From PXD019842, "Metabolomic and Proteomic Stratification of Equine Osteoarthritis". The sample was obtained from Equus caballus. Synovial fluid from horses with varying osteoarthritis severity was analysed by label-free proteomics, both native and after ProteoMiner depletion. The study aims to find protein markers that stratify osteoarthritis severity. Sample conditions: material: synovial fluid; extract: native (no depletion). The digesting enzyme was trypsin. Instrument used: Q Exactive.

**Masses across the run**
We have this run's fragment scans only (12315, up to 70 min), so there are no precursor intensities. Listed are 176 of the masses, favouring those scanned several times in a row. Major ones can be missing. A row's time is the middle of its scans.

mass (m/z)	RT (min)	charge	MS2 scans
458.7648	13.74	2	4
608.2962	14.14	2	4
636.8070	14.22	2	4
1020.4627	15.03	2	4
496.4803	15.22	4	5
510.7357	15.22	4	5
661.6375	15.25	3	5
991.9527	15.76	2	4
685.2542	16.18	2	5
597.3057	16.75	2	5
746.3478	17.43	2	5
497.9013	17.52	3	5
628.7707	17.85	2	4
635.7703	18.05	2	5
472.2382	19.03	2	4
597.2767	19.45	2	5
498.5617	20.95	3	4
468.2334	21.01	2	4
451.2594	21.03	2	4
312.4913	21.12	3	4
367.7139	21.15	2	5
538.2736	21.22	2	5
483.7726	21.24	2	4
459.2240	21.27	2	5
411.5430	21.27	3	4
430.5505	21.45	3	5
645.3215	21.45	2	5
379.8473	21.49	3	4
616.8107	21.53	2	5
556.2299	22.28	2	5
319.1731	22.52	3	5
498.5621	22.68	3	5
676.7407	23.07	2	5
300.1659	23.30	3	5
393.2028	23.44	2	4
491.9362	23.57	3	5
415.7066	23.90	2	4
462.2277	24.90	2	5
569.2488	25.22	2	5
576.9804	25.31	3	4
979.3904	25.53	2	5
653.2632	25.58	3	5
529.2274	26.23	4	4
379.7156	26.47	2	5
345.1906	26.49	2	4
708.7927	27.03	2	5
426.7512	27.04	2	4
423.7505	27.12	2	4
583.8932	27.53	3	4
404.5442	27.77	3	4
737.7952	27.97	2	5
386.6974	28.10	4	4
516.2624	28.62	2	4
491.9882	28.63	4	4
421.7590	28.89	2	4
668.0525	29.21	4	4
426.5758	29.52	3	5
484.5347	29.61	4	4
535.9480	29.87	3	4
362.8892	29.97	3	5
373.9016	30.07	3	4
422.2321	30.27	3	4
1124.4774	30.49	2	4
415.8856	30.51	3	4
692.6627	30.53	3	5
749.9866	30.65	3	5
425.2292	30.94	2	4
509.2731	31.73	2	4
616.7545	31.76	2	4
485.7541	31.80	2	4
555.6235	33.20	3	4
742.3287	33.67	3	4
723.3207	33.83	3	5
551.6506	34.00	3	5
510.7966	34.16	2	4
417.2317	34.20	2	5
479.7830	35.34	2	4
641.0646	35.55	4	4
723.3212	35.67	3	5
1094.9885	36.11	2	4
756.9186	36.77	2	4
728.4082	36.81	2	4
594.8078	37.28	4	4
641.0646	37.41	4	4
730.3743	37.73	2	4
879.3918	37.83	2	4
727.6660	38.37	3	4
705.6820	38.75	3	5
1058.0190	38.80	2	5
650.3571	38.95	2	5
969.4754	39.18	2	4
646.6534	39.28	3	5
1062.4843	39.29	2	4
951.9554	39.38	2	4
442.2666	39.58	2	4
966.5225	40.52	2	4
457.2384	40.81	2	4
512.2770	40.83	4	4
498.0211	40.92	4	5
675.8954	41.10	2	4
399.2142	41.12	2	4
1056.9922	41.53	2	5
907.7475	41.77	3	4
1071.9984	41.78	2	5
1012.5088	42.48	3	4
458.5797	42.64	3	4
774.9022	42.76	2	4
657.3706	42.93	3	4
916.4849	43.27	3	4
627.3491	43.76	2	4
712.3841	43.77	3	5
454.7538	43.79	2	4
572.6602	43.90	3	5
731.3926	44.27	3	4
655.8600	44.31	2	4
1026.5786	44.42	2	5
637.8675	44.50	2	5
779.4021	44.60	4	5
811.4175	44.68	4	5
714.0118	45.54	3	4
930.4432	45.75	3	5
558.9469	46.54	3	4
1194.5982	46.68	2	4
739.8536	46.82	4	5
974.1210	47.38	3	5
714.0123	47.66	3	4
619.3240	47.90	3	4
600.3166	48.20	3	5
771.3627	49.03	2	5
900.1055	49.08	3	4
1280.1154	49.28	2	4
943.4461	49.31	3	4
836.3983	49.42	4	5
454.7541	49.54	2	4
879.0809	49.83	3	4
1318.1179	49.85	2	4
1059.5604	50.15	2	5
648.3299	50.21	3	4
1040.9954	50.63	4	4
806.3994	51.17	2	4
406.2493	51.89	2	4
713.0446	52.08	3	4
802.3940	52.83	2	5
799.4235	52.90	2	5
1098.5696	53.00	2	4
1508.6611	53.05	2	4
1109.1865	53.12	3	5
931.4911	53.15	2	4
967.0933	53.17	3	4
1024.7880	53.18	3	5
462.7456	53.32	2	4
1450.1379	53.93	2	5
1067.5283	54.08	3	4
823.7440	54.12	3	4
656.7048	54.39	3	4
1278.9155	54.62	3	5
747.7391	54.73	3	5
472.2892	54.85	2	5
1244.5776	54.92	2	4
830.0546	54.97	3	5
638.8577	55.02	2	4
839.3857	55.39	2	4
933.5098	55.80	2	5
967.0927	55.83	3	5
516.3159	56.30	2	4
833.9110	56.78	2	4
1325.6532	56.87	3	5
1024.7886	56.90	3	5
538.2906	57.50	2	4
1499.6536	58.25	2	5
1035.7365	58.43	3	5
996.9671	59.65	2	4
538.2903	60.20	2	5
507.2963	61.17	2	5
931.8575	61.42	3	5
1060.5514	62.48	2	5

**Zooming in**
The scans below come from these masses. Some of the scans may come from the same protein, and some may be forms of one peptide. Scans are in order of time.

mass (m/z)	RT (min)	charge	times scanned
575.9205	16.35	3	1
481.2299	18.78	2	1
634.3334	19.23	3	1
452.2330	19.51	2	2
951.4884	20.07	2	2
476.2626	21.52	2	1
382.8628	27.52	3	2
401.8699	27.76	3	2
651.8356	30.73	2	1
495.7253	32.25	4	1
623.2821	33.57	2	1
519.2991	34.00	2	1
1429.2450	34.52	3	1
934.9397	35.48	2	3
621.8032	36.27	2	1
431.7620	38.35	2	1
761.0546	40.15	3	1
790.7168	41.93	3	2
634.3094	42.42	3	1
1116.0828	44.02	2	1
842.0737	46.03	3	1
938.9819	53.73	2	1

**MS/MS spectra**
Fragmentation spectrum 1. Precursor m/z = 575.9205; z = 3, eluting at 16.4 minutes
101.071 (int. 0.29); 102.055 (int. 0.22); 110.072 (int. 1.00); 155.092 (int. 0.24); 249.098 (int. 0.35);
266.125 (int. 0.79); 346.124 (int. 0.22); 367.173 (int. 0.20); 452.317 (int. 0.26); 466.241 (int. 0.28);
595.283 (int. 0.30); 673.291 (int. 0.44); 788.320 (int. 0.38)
Putative peptide: HQTVEQNTDGRNPDD (99%)
Assignments: 110.072 [imm. H]; 266.125 [b2]; 673.291 [y6]; 788.320 [y7]; 249.098 [b2-NH3]; 595.283 [b5]; 101.071 [imm. Q]; 466.241 [b4]; 346.124 [y3]; 102.055 [imm. E]; 367.173 [b3]

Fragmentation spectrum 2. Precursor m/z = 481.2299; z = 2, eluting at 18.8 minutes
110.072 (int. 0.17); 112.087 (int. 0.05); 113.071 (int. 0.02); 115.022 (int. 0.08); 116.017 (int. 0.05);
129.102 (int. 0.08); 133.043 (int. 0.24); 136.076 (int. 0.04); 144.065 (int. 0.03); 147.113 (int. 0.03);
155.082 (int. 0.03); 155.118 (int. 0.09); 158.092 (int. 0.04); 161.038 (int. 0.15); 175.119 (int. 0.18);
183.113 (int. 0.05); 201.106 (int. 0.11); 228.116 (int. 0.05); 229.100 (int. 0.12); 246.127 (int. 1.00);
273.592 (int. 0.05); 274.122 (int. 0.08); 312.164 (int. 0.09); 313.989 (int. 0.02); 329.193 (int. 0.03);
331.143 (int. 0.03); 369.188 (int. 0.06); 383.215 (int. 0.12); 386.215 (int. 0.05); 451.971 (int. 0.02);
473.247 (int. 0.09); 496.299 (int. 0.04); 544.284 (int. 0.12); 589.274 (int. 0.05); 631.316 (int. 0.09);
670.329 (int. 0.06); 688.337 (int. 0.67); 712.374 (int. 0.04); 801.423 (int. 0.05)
Putative peptide: C[+57.0215]IGSASGPGR (99%)
Assignments: 246.127 [a2]; 688.337 [y8]; 133.043 [a1]; 175.119 [y1]; 544.284 [y6]; 312.164 [y3-NH3]; 473.247 [y5]; 631.316 [y7]; 274.122 [b2]; 670.329 [y8-H2O]; 369.188 [y4-NH3]; 801.423 [y9]; 386.215 [y4]; 112.087 [imm. R-NH3]; 158.092 [y1-NH3]; 331.143 [b3]; 329.193 [y3]; 155.082 [GP internal]

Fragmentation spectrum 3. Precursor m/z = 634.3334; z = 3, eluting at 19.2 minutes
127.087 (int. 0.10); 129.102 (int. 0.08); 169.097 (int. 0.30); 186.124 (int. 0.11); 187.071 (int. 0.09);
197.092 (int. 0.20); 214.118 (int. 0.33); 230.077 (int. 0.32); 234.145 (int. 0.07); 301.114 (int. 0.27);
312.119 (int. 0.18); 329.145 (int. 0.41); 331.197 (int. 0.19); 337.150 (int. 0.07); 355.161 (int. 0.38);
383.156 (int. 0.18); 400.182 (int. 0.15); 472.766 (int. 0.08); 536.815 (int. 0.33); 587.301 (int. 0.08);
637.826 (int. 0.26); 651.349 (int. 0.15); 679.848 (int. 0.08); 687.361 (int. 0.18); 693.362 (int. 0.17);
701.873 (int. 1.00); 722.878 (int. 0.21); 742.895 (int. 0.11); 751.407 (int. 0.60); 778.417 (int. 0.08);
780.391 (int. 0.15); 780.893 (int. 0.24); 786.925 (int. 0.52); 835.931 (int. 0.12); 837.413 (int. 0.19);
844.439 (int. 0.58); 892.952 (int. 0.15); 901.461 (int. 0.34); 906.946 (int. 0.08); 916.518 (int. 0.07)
Putative peptide: VNDAVTNDRVQTTRPSK (99%)
Assignments: 701.873 [y12++]; 751.407 [y13++]; 844.439 [y15++]; 786.925 [y14++]; 329.145 [b3]; 901.461 [y16++]; 214.118 [b2]; 536.815 [y9++]; 230.077 [ND internal]; 301.114 [NDA internal]; 197.092 [b2-NH3]; 331.197 [y3]; 312.119 [b3-NH3]; 383.156 [b4-NH3]; 693.362 [y12-NH3++]; 400.182 [b4]; 651.349 [y11++]; 892.952 [y16-NH3++]; 835.931 [y15-NH3++]; 186.124 [a2]; 742.895 [y13-NH3++]; 187.071 [DA internal]; 778.417 [y14-NH3++]; 129.102 [y1-H2O]; 234.145 [y2]; 916.518 [y8]

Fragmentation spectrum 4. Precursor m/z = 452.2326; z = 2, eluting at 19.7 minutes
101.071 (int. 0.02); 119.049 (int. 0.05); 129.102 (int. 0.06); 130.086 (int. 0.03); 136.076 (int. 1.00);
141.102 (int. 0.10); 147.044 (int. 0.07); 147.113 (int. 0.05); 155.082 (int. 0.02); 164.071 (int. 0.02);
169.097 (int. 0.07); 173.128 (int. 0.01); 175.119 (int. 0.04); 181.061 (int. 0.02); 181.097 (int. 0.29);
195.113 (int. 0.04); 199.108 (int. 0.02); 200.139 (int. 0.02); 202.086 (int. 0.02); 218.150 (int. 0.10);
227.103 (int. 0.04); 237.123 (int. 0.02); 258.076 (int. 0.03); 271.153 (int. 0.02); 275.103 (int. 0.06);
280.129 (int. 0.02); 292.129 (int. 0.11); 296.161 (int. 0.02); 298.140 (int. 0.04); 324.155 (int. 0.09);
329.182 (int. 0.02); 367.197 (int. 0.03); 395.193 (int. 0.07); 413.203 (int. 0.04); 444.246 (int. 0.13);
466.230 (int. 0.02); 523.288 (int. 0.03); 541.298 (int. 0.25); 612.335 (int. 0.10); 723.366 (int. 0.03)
Putative peptide: YQAPPEAK (99%)
Assignments: 136.076 [imm. Y]; 541.298 [y5]; 444.246 [y4]; 292.129 [b2]; 218.150 [y2]; 141.102 [AP-CO internal]; 612.335 [y6]; 324.155 [PPE internal]; 169.097 [AP internal]; 395.193 [APPE internal]; 129.102 [y1-H2O]; 275.103 [b2-NH3]; 147.113 [y1]; 298.140 [PEA internal]; 195.113 [PP internal]; 227.103 [PE internal]; 523.288 [y5-H2O]; 723.366 [y7-NH3]; 130.086 [y1-NH3]; 329.182 [y3-H2O]; 271.153 [y5++]; 200.139 [y2-H2O]; 280.129 [PEA-H2O internal]; 199.108 [PE-CO internal]; 101.071 [imm. Q]

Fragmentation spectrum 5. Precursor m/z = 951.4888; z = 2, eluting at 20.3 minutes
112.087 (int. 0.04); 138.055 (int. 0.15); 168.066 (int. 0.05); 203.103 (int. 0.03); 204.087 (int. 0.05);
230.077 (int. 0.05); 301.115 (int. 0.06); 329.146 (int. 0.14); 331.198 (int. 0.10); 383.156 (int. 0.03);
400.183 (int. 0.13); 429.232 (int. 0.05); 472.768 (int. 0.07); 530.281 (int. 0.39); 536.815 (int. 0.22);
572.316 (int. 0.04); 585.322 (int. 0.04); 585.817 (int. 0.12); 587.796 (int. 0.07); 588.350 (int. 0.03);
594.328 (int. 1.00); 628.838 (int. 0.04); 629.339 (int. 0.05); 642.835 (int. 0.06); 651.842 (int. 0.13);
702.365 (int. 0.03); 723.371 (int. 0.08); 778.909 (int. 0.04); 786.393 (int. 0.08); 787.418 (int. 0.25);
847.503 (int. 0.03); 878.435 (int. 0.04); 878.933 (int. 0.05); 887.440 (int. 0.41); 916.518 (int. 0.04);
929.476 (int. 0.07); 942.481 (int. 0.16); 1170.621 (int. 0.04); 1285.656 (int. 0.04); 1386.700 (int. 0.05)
Compared with scan 3, the neutral mass is about 0.98 Da heavier. Recurring here: that scan's b3, b4, y3, y8 and y9++. Shifted by that mass, divided by the ion's charge: scan 3's y11++ to 651.842, y12++ to 702.365, y14++ to 787.418.
Putative peptide: VNDAVTN[+0.9840]DRVQTTRPSK (99%)
Assignments: 594.328 [y10++]; 787.418 [y14++]; 536.815 [y9++]; 942.481 [prec-H2O++]; 329.146 [b3]; 400.183 [b4]; 651.842 [y11++]; 585.817 [y10-NH3++]; 331.198 [y3]; 786.393 [b14++]; 642.835 [y11-H2O++]; 301.115 [NDA internal]; 230.077 [ND internal]; 1386.700 [y12-NH3]; 878.933 [b16++ iso1]; 1285.656 [y11-NH3]; 778.909 [y14-NH3++]; 878.435 [b16++]; 916.518 [y8]; 1170.621 [y10-NH3]; 112.087 [imm. R-NH3]; 585.322 [y10-H2O++]; 203.103 [TT internal]; 383.156 [b4-NH3]; 588.350 [y5]; 702.365 [y12++]

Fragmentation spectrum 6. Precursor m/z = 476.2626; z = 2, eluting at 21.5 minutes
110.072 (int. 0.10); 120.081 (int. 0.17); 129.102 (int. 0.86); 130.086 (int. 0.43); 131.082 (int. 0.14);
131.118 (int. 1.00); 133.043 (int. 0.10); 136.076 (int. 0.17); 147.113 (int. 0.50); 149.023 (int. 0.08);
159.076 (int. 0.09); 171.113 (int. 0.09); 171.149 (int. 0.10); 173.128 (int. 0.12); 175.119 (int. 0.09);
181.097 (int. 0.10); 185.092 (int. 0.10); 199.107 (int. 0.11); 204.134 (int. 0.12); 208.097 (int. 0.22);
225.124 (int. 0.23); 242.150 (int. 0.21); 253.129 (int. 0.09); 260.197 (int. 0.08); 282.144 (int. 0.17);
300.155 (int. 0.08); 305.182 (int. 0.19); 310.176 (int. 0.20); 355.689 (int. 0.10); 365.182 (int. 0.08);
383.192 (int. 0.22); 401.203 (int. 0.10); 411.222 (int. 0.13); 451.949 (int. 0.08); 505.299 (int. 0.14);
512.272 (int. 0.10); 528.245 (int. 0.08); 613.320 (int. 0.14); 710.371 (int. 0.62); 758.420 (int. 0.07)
Putative peptide: LQPTTTYK (99%)
Assignments: 129.102 [y1-H2O]; 710.371 [y6]; 147.113 [y1]; 130.086 [y1-NH3]; 225.124 [b2-NH3]; 242.150 [b2]; 310.176 [y2]; 136.076 [imm. Y]; 282.144 [PTT-H2O internal]; 613.320 [y5]; 411.222 [y3]; 401.203 [PTTT internal]; 355.689 [y6++]; 512.272 [y4]; 300.155 [PTT internal]

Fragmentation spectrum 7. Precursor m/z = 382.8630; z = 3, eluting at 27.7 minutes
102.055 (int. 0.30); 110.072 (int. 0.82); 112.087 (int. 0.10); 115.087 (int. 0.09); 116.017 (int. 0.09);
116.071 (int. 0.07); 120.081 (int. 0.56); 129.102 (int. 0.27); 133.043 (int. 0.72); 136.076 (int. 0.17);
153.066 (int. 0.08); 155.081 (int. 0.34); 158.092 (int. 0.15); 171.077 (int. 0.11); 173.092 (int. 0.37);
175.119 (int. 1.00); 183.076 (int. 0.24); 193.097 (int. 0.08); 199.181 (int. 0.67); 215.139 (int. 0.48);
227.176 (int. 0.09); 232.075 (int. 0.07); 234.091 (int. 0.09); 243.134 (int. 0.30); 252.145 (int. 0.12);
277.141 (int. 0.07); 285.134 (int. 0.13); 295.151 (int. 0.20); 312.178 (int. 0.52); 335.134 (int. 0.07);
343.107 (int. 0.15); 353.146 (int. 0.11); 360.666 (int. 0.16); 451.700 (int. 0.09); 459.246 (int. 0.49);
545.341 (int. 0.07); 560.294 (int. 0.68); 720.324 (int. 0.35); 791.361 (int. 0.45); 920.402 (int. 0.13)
Putative peptide: LLEAC[+57.0215]TFHR (99%)
Assignments: 175.119 [y1]; 110.072 [imm. H]; 133.043 [imm. C(cam)]; 560.294 [y4]; 199.181 [a2]; 120.081 [imm. F]; 312.178 [y2]; 459.246 [y3]; 215.139 [LE-CO internal]; 791.361 [y6]; 720.324 [y5]; 243.134 [LE internal]; 102.055 [imm. E]; 295.151 [y2-NH3]; 360.666 [y5++]; 158.092 [y1-NH3]; 920.402 [y7]; 285.134 [FH internal]; 112.087 [imm. R-NH3]; 451.700 [y7-H2O++]; 227.176 [b2]; 232.075 [AC[+57.0215] internal]

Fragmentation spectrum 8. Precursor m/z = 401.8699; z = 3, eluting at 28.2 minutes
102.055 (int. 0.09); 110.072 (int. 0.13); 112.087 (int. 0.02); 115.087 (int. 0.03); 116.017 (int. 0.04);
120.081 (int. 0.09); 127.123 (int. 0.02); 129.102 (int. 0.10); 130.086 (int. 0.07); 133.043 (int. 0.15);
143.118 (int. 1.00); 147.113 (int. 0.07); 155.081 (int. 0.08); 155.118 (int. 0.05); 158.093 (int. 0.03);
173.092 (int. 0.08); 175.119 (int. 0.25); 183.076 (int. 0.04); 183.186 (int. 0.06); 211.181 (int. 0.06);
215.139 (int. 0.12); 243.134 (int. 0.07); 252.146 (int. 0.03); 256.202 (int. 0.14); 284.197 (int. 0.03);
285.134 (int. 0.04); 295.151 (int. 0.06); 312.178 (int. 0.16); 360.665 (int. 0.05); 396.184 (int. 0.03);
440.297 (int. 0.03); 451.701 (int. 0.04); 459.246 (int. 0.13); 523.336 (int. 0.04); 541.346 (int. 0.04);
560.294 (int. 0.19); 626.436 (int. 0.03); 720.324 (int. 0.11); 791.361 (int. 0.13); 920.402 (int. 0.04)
Relative to scan 7, this peptide measures about 57.02 Da heavier. The peaks in common include that scan's y1, y2, y3, y4, y5, y5++, y6 and y7. Moved by the same mass: that scan's b2 to 284.197.
Putative peptide: [+57.0215]-LLEAC[+57.0215]TFHR (70%); anything else (30%)
Assignments: 143.118 [a1]; 175.119 [y1]; 560.294 [y4]; 312.178 [y2]; 133.043 [imm. C(cam)]; 256.202 [a2]; 110.072 [imm. H]; 791.361 [y6]; 459.246 [y3]; 215.139 [LE-CO internal]; 720.324 [y5]; 120.081 [imm. F]; 102.055 [imm. E]; 243.134 [LE internal]; 295.151 [y2-NH3]; 360.665 [y5++]; 920.402 [y7]; 285.134 [FH internal]; 451.701 [y7-H2O++]; 396.184 [y6++]; 284.197 [b2]; 158.093 [y1-NH3]; 112.087 [imm. R-NH3]

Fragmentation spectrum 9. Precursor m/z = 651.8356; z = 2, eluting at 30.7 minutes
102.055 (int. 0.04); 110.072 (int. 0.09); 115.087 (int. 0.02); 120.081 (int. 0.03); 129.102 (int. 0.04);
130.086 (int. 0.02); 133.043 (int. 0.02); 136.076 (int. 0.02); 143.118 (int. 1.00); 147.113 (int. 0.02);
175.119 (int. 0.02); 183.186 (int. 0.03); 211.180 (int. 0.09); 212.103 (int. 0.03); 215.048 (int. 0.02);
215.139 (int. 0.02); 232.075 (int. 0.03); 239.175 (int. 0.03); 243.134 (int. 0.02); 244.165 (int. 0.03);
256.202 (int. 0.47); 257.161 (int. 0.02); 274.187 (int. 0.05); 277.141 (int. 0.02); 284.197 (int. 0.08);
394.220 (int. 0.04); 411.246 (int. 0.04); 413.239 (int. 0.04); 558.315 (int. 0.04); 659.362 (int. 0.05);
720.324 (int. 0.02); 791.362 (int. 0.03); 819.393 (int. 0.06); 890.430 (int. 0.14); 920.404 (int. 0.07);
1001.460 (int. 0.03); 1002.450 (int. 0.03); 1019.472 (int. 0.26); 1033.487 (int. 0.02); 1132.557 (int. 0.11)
Putative peptide: [+57.0215]-LLEAC[+57.0215]TFHRV (85%); anything else (15%)
Assignments: 143.118 [a1]; 256.202 [a2]; 1019.472 [y8]; 890.430 [y7]; 1132.557 [y9]; 110.072 [imm. H]; 284.197 [b2]; 819.393 [y6]; 274.187 [y2]; 659.362 [y5]; 411.246 [y3]; 394.220 [y3-NH3]; 413.239 [b3]; 558.315 [y4]; 102.055 [imm. E]; 1002.450 [y8-NH3]; 232.075 [AC[+57.0215] internal]; 120.081 [imm. F]; 1001.460 [y8-H2O]; 133.043 [imm. C(cam)]; 243.134 [LE internal]; 215.139 [LE-CO internal]; 257.161 [y2-NH3]

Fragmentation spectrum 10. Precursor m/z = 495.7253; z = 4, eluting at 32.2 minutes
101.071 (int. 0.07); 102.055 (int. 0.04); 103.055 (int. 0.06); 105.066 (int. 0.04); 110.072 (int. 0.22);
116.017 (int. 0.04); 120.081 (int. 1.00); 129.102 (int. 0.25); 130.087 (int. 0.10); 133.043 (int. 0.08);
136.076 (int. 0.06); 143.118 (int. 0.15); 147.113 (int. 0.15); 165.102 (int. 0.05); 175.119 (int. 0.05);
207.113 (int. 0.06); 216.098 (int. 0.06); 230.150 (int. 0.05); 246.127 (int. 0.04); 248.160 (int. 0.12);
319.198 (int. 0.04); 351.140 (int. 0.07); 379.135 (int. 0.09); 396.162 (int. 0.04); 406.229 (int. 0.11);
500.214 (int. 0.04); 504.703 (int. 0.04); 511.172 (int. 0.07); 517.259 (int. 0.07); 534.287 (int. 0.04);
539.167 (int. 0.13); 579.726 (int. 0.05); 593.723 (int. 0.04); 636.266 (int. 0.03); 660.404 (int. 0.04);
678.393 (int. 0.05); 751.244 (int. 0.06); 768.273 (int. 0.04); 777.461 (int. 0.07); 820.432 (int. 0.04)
Putative peptide: no reliable match

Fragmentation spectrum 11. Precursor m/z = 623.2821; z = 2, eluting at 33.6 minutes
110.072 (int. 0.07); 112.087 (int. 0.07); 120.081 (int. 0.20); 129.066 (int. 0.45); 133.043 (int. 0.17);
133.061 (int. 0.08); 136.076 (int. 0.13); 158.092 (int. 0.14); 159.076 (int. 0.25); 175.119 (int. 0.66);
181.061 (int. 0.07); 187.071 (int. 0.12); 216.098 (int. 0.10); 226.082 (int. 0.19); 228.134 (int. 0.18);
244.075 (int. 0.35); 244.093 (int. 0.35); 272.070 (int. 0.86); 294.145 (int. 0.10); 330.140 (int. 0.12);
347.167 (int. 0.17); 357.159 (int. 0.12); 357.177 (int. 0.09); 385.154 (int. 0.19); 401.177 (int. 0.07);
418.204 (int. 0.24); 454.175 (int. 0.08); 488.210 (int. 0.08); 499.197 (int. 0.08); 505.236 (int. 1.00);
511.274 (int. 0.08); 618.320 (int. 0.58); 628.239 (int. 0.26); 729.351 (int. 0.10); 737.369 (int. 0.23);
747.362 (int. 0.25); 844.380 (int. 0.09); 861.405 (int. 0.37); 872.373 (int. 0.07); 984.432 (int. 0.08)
Putative peptide: [-17.0265]-QC[+57.0215]INEISAGDR (99%)
Assignments: 505.236 [y5]; 272.070 [b2]; 175.119 [y1]; 618.320 [y6]; 129.066 [AG internal]; 861.405 [y8]; 244.075 [a2]; 244.093 [NE internal]; 628.239 [b5]; 159.076 [SA internal]; 747.362 [y7]; 418.204 [y4]; 226.082 [NE-H2O internal]; 385.154 [b3]; 228.134 [IN internal]; 347.167 [y3]; 133.043 [imm. C(cam)]; 158.092 [y1-NH3]; 357.159 [a3]; 330.140 [y3-NH3]; 216.098 [SAG internal]; 729.351 [y7-H2O]; 357.177 [INE internal]; 844.380 [y8-NH3]; 488.210 [y5-NH3]; 499.197 [b4]; 112.087 [imm. R-NH3]; 401.177 [y4-NH3]

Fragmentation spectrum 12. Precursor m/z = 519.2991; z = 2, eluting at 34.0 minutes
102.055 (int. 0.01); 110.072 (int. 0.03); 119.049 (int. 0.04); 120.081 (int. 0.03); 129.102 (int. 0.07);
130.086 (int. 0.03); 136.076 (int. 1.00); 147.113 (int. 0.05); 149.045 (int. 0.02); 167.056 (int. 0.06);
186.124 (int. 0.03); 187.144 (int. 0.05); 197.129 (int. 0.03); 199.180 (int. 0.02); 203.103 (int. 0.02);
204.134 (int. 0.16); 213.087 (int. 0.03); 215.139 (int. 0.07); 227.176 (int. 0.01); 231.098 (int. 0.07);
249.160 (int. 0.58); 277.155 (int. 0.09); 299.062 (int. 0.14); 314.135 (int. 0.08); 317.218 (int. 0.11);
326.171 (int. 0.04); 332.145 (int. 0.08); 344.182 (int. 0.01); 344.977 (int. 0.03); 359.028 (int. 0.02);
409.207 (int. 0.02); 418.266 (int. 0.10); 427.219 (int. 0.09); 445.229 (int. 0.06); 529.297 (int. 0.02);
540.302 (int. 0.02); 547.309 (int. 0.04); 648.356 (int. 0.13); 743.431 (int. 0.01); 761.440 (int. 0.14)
Putative peptide: YIITETLGK (99%)
Assignments: 136.076 [imm. Y]; 249.160 [a2]; 204.134 [y2]; 761.440 [y7]; 648.356 [y6]; 317.218 [y3]; 418.266 [y4]; 277.155 [b2]; 314.135 [TET-H2O internal]; 332.145 [TET internal]; 129.102 [y1-H2O]; 215.139 [IT internal]; 231.098 [TE internal]; 445.229 [ITET internal]; 187.144 [IT-CO internal]; 147.113 [y1]; 326.171 [ITE-H2O internal]; 547.309 [y5]; 213.087 [TE-H2O internal]; 130.086 [y1-NH3]; 186.124 [y2-H2O]; 197.129 [IT-H2O internal]; 199.180 [II-CO internal]; 203.103 [TE-CO internal]; 529.297 [y5-H2O]; 102.055 [imm. E]; 344.182 [ITE internal]; 743.431 [y7-H2O]; 227.176 [II internal]

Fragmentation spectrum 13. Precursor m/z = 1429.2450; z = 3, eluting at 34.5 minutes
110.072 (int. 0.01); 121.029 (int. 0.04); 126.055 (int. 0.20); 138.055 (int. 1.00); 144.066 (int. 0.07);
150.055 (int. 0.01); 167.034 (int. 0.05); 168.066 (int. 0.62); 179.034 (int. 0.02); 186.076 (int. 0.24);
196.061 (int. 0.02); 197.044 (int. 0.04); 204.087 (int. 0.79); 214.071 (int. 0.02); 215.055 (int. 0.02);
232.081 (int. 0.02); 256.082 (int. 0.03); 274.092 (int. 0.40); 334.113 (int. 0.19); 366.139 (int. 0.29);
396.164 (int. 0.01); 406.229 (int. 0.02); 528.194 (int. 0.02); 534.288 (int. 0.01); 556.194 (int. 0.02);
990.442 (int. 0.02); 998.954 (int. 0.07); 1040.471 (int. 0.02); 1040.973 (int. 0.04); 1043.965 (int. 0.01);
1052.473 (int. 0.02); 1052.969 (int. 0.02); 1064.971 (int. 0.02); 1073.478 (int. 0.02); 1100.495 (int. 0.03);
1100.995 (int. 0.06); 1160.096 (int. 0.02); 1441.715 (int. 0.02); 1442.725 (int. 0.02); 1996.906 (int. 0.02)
Putative peptide: NGSHC[+57.0215]PDKFC[+57.0215]LFQSATK plus an N-glycan near 2288 Da; its composition is open, taking the precursor as the M+1 isotope peak (90%)
Assignments: 138.055 [HexNAc fragment oxonium]; 204.087 [HexNAc oxonium]; 168.066 [HexNAc-2H2O oxonium]; 274.092 [NeuAc-H2O oxonium]; 366.139 [HexHexNAc oxonium]; 186.076 [HexNAc-H2O oxonium]; 998.954 [Y0++]; 144.066 [HexNAc fragment oxonium]; 1100.995 [Y1++ iso1]; 1100.495 [Y1++]; 1442.725 [y12 iso1]; 406.229 [y4]; 1441.715 [y12]; 556.194 [b5]; 528.194 [Hex2HexNAc oxonium]; 1996.906 [Y0]; 534.288 [y5]; 110.072 [imm. H]; 396.164 [b4]

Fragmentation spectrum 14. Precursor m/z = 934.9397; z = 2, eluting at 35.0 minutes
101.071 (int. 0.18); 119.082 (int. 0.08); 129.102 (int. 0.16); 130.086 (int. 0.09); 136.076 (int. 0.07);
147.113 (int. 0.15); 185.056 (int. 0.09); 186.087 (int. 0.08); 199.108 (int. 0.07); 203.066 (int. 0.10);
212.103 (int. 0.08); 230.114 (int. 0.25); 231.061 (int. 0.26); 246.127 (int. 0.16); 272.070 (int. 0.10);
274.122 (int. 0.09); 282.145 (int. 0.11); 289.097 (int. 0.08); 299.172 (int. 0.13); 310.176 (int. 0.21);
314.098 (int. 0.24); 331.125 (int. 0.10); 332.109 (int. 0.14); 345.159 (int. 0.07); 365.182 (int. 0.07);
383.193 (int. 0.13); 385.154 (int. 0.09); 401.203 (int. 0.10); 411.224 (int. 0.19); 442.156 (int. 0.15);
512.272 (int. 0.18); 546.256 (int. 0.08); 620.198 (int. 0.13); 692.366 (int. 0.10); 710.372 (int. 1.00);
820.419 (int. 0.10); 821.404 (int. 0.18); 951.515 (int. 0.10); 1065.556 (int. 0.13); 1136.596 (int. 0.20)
Against scan 6, the neutral mass is about 917.35 Da heavier. The peaks in common include scan 6's y1, y2, y3, y4 and y6.
Putative peptide: DDTQC[+57.0215]LANLQPTTTYK (99%)
Assignments: 710.372 [y6]; 231.061 [b2]; 230.114 [TQ internal]; 314.098 [b3-H2O]; 310.176 [y2]; 1136.596 [y10]; 411.224 [y3]; 512.272 [y4]; 821.404 [y7-NH3]; 101.071 [imm. Q]; 246.127 [C[+57.0215]L-CO internal]; 129.102 [y1-H2O]; 147.113 [y1]; 442.156 [b4-H2O]; 332.109 [b3]; 1065.556 [y9]; 620.198 [b5]; 299.172 [LAN internal]; 820.419 [y7-H2O]; 951.515 [y8]; 401.203 [PTTT internal]; 692.366 [y6-H2O]; 203.066 [a2]; 274.122 [C[+57.0215]L internal]; 130.086 [y1-NH3]; 186.087 [AN internal]; 212.103 [TQ-H2O internal]; 289.097 [QC[+57.0215] internal]; 199.108 [PT internal]; 136.076 [imm. Y]; 345.159 [C[+57.0215]LA internal]

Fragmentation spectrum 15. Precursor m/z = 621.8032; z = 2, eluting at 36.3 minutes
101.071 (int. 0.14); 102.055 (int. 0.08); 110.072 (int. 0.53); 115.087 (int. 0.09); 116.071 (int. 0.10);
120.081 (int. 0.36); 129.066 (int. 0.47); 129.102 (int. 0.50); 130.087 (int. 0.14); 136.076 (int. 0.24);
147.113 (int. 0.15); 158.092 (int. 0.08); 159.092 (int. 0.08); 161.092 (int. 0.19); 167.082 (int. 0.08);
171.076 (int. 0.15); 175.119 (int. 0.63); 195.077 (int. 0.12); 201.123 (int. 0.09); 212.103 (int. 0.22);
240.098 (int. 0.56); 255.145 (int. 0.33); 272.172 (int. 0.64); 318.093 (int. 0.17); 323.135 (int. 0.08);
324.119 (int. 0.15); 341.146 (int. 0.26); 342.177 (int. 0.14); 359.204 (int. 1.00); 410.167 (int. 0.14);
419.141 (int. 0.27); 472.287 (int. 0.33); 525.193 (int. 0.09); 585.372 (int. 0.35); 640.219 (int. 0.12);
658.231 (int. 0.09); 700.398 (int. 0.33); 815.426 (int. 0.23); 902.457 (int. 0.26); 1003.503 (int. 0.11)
Putative peptide: [-17.0265]-QQTSDDLLSPR (99%)
Assignments: 359.204 [y3]; 272.172 [y2]; 175.119 [y1]; 240.098 [b2]; 585.372 [y5]; 255.145 [y2-NH3]; 700.398 [y6]; 472.287 [y4]; 419.141 [TSDD internal]; 341.146 [b3]; 902.457 [y8]; 815.426 [y7]; 212.103 [a2]; 318.093 [SDD internal]; 324.119 [b3-NH3]; 410.167 [b4-H2O]; 342.177 [y3-NH3]; 101.071 [imm. Q]; 640.219 [b6-H2O]; 1003.503 [y9]; 525.193 [b5-H2O]; 658.231 [b6]; 201.123 [LS internal]; 158.092 [y1-NH3]; 323.135 [b3-H2O]

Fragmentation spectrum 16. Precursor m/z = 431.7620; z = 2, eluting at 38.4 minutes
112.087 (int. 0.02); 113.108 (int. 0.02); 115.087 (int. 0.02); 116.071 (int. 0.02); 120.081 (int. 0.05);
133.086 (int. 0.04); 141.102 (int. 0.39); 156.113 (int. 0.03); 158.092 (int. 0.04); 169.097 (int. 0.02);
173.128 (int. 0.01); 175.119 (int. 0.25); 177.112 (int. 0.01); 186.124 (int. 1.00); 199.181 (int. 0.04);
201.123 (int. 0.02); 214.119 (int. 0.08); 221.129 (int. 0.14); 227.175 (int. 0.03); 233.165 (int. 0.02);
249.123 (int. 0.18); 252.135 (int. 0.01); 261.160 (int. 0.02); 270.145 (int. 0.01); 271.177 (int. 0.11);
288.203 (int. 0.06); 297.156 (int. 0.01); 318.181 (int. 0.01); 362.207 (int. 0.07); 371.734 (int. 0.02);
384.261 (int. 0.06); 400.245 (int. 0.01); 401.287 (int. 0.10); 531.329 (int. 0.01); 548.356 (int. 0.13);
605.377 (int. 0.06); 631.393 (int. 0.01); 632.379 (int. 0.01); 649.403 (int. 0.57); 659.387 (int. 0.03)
Putative peptide: NVTFILR (99%)
Assignments: 186.124 [a2]; 649.403 [y5]; 175.119 [y1]; 249.123 [TF internal]; 221.129 [TF-CO internal]; 548.356 [y4]; 271.177 [y2-NH3]; 401.287 [y3]; 214.119 [b2]; 362.207 [TFI internal]; 288.203 [y2]; 384.261 [y3-NH3]; 120.081 [imm. F]; 199.181 [IL-CO internal]; 158.092 [y1-NH3]; 227.175 [IL internal]; 233.165 [FI-CO internal]; 112.087 [imm. R-NH3]; 261.160 [FI internal]; 201.123 [VT internal]; 632.379 [y5-NH3]; 631.393 [y5-H2O]; 531.329 [y4-NH3]; 297.156 [b3-H2O]; 173.128 [VT-CO internal]

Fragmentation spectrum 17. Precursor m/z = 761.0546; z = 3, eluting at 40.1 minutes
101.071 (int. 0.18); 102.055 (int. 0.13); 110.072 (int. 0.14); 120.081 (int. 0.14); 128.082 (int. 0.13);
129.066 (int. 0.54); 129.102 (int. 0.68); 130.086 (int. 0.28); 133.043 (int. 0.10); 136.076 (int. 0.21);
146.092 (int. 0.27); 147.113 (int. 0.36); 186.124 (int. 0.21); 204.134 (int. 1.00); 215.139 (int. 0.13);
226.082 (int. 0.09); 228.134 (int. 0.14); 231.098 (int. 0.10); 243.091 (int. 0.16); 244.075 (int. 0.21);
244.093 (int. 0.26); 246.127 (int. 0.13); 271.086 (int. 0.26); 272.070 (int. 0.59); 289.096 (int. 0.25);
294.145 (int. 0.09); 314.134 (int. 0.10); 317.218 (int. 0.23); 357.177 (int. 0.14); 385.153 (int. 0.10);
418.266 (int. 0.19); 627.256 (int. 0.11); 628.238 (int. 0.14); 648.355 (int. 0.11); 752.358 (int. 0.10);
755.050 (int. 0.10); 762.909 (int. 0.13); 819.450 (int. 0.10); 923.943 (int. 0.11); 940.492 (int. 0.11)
Compared with scan 12, the neutral mass is about 1243.56 Da heavier. Shared peaks include scan 12's y1, y2, y3, y4 and y6.
Putative peptide: QC[+57.0215]INEISAGDRYIITETLGK (90%)
Assignments: 204.134 [y2]; 129.102 [y1-H2O]; 272.070 [b2-NH3]; 129.066 [AG internal]; 147.113 [y1]; 130.086 [y1-NH3]; 244.093 [NE internal]; 271.086 [b2-H2O]; 289.096 [b2]; 317.218 [y3]; 186.124 [y2-H2O]; 136.076 [imm. Y]; 418.266 [y4]; 101.071 [a1]; 357.177 [INE internal]; 228.134 [IN internal]; 628.238 [b5-NH3]; 102.055 [imm. E]; 215.139 [IT internal]; 940.492 [y17++]; 627.256 [b5-H2O]; 648.355 [y6]; 923.943 [b16-NH3++]; 133.043 [imm. C(cam)]; 755.050 [prec-H2O+++]; 231.098 [TE internal]; 385.153 [b3-NH3]; 226.082 [NE-H2O internal]

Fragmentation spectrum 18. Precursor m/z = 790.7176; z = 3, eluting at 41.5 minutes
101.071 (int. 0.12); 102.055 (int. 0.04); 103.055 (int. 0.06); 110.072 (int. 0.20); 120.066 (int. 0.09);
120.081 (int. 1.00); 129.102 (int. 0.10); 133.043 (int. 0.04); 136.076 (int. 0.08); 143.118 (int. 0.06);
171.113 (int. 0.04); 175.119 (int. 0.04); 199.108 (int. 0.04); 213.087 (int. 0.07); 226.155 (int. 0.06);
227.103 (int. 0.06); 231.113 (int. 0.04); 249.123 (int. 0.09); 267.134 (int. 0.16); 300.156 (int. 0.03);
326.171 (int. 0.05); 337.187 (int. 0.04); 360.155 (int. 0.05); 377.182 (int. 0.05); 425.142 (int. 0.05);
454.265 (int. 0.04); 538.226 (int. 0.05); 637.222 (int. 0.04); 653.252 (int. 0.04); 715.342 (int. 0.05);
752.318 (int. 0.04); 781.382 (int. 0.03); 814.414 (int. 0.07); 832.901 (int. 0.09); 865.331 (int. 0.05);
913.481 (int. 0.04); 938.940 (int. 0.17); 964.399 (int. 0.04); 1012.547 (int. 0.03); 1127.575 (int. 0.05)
Putative peptide: KPEVTC[+57.0215]VVVDLGHDDPDVQFT (99%)
Assignments: 120.081 [imm. F]; 110.072 [imm. H]; 938.940 [b17++]; 267.134 [y2]; 101.071 [imm. Q]; 832.901 [b15++]; 249.123 [y2-H2O]; 120.066 [y1]; 814.414 [b7]; 213.087 [DP internal]; 143.118 [LG-CO internal]; 227.103 [PE internal]; 226.155 [b2]; 326.171 [PEV internal]; 715.342 [b6]; 425.142 [GHDD internal]; 377.182 [y3-H2O]; 1127.575 [b10]; 171.113 [LG internal]; 133.043 [imm. C(cam)]; 337.187 [b3-H2O]; 102.055 [y1-H2O]; 913.481 [b8]; 199.108 [PE-CO internal]; 454.265 [b4]; 1012.547 [b9]

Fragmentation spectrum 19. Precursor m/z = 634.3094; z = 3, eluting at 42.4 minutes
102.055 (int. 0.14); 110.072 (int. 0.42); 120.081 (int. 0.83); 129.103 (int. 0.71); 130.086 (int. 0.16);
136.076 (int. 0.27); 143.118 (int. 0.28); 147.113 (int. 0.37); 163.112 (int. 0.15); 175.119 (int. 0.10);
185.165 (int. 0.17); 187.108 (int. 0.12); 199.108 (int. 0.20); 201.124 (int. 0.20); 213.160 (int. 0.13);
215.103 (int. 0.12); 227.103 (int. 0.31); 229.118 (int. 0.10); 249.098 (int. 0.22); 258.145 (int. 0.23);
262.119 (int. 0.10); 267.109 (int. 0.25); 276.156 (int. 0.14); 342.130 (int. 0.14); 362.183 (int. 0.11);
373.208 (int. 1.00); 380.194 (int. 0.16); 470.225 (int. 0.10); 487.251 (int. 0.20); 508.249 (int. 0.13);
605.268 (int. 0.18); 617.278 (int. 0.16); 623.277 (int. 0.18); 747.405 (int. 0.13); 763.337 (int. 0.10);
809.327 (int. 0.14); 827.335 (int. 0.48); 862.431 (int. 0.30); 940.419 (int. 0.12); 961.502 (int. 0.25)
Putative peptide: EHLQDM[+15.9949]GLVDLFNPEK (99%)
Assignments: 373.208 [y3]; 120.081 [imm. F]; 129.103 [y1-H2O]; 827.335 [b7]; 110.072 [imm. H]; 147.113 [y1]; 227.103 [PE internal]; 862.431 [y7]; 267.109 [b2]; 961.502 [y8]; 258.145 [y2-H2O]; 249.098 [b2-H2O]; 201.124 [DL-CO internal]; 487.251 [y4]; 199.108 [PE-CO internal]; 623.277 [b5]; 605.268 [b5-H2O]; 185.165 [LV-CO internal]; 380.194 [b3]; 130.086 [y1-NH3]; 276.156 [y2]; 809.327 [b7-H2O]; 102.055 [a1]; 747.405 [y6]; 213.160 [LV internal]; 508.249 [b4]; 940.419 [b8]; 215.103 [VD internal]; 187.108 [y3++]; 362.183 [b3-H2O]; 763.337 [b7-CH4SO]; 229.118 [DL internal]; 470.225 [y4-NH3]; 262.119 [FN internal]

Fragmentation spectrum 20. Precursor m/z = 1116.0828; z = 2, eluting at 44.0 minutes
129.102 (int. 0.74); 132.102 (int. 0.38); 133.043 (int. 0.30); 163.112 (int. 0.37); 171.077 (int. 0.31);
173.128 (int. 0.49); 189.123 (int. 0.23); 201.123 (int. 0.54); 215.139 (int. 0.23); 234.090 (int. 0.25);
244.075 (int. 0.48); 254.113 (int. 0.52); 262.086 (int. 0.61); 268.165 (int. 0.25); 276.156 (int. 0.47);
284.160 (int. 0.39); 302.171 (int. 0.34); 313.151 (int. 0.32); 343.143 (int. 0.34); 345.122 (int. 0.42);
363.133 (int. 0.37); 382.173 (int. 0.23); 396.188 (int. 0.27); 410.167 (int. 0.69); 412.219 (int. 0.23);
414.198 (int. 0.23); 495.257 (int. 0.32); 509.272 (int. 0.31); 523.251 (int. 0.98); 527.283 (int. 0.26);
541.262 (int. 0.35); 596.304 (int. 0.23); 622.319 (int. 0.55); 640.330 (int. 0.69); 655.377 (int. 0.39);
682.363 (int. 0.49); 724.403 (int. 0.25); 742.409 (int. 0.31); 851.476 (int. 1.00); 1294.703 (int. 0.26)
Putative peptide: ESGPGLVKPSQTLSLTC[+57.0215]TVSGL (90%)
Assignments: 523.251 [b6-H2O]; 640.330 [b7]; 410.167 [b5-H2O]; 622.319 [b7-H2O]; 682.363 [b14-H2O++]; 276.156 [y3]; 345.122 [TC[+57.0215]T-H2O internal]; 284.160 [TLS-H2O internal]; 132.102 [y1]; 363.133 [TC[+57.0215]T internal]; 541.262 [b6]; 302.171 [TLS internal]; 313.151 [PSQ internal]; 133.043 [imm. C(cam)]; 527.283 [PSQTL internal]; 1294.703 [b13]; 268.165 [PGL internal]; 414.198 [PSQT internal]; 189.123 [y2]

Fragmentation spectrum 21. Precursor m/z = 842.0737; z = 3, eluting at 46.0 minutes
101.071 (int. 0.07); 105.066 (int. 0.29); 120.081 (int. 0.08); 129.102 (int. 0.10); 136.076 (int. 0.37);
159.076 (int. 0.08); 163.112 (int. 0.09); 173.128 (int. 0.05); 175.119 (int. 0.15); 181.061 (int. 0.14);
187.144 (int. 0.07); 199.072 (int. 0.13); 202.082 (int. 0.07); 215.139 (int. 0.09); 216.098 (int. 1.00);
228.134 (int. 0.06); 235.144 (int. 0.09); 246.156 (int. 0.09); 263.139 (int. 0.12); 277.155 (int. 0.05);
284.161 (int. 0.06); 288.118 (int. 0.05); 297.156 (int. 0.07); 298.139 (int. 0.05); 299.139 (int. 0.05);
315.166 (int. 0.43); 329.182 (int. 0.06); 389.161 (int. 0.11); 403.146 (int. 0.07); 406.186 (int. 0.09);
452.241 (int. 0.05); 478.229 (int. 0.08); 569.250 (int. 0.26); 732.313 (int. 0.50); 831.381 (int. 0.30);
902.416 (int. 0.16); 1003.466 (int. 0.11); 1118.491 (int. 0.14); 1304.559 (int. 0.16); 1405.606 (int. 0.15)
Putative peptide: SQVYLTLNSLTGEDTAVYYC[+57.0215]AR (99%)
Assignments: 216.098 [b2]; 732.313 [y5]; 315.166 [b3]; 136.076 [imm. Y]; 831.381 [y6]; 569.250 [y4]; 1304.559 [y11]; 902.416 [y7]; 175.119 [y1]; 1405.606 [y12]; 1118.491 [y9]; 199.072 [b2-NH3]; 263.139 [VY internal]; 1003.466 [y8]; 389.161 [y3-NH3]; 406.186 [y3]; 215.139 [LT internal]; 235.144 [VY-CO internal]; 246.156 [y2]; 478.229 [b4]; 159.076 [TG internal]; 101.071 [imm. Q]; 187.144 [LT-CO internal]; 297.156 [b3-H2O]; 202.082 [NS internal]; 403.146 [TGED internal]; 228.134 [QV internal]; 329.182 [TLN internal]; 288.118 [TGE internal]; 298.139 [b3-NH3]; 277.155 [YL internal]

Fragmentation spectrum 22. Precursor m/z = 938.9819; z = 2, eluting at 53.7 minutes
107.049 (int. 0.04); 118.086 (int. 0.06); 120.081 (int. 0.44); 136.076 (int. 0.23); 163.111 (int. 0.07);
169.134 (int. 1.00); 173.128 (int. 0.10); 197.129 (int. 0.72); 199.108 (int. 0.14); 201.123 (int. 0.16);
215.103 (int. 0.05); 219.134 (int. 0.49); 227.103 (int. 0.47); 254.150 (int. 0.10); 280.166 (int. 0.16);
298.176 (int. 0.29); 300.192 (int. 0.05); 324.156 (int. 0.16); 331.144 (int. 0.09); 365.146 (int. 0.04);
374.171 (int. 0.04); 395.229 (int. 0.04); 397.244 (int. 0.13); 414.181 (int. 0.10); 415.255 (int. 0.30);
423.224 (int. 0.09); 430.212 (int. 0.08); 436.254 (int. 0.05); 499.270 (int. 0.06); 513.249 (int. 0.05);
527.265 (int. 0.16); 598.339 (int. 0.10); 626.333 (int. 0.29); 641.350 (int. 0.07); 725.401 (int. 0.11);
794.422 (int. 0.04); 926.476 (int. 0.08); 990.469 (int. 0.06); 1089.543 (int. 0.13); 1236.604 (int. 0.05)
Putative peptide: VPVGC[+57.0215]LVSNYFPEPVTV (99%)
Assignments: 169.134 [a2]; 197.129 [b2]; 219.134 [y2]; 227.103 [PE internal]; 120.081 [imm. F]; 415.255 [y4]; 298.176 [PVT internal]; 626.333 [b6]; 136.076 [imm. Y]; 527.265 [PVGC[+57.0215]L internal]; 280.166 [PVT-H2O internal]; 324.156 [PEP internal]; 201.123 [y2-H2O]; 199.108 [PE-CO internal]; 397.244 [y4-H2O]; 1089.543 [b10]; 725.401 [b7]; 414.181 [PVGC[+57.0215] internal]; 254.150 [PVG internal]; 598.339 [a6]; 331.144 [GC[+57.0215]L internal]; 423.224 [PEPV internal]; 430.212 [VGC[+57.0215]L internal]; 926.476 [b9]; 641.350 [y6]; 118.086 [y1]; 513.249 [b5]; 1236.604 [b11]; 300.192 [y3-H2O]; 794.422 [b8-H2O]; 374.171 [FPE internal]; 365.146 [SNY internal]

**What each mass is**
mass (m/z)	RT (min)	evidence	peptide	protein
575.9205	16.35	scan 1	HQTVEQNTDGRNPDD	TF
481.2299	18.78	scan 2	C[+57.0215]IGSASGPGR	TF
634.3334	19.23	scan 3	VNDAVTNDRVQTTRPSK	IGL
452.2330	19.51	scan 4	YQAPPEAK	Secretoglobin family 1A member 1 (A0A3Q2HLK8)
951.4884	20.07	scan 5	VNDAVTN[+0.9840]DRVQTTRPSK	IGL
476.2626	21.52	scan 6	LQPTTTYK	TF
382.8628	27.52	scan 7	LLEAC[+57.0215]TFHR	TF
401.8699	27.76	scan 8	[+57.0215]-LLEAC[+57.0215]TFHR (uncertain)	TF, if the peptide is right
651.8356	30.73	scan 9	[+57.0215]-LLEAC[+57.0215]TFHRV	TF
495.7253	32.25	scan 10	unknown	-
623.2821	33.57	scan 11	[-17.0265]-QC[+57.0215]INEISAGDR	Secretoglobin family 1A member 1 (A0A3Q2HLK8)
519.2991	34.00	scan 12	YIITETLGK	Secretoglobin family 1A member 1 (A0A3Q2HLK8)
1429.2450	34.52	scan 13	NGSHC[+57.0215]PDKFC[+57.0215]LFQSATK carrying about 2288 Da of N-glycan of unsettled composition, taking the precursor as the M+1 isotope peak	TF
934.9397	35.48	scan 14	DDTQC[+57.0215]LANLQPTTTYK	TF
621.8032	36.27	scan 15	[-17.0265]-QQTSDDLLSPR	CPB2
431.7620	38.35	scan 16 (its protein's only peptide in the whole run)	NVTFILR	Mucin 4, cell surface associated (A0A5F5PJL2) (rests on one peptide)
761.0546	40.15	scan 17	QC[+57.0215]INEISAGDRYIITETLGK	Secretoglobin family 1A member 1 (A0A3Q2HLK8)
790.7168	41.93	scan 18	KPEVTC[+57.0215]VVVDLGHDDPDVQFT	IGHM
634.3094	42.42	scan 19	EHLQDM[+15.9949]GLVDLFNPEK	SERPINC1
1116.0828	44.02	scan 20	ESGPGLVKPSQTLSLTC[+57.0215]TVSGL	a variant or close relative of IGHM
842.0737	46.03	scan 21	SQVYLTLNSLTGEDTAVYYC[+57.0215]AR	IGHM
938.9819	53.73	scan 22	VPVGC[+57.0215]LVSNYFPEPVTV	IGHM

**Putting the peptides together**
- Scans 1, 2, 6, 7, 9, 13 and 14: 7 peptides of Serotransferrin (TF, P27425). These scans cover residues 522-531, 562-576, 638-654, 660-675 and 697-706 of its 706 residues. Scan 8 may belong here too.
- Scans 4, 11, 12 and 17: 4 peptides of Secretoglobin family 1A member 1 (LOC102150542, A0A3Q2HLK8). These scans cover residues 49-56 and 64-83 of its 90 residues.
- Scans 18, 20, 21 and 22: 4 peptides of Immunoglobulin heavy constant mu (IGHM, H9GZQ9) or of its close relatives.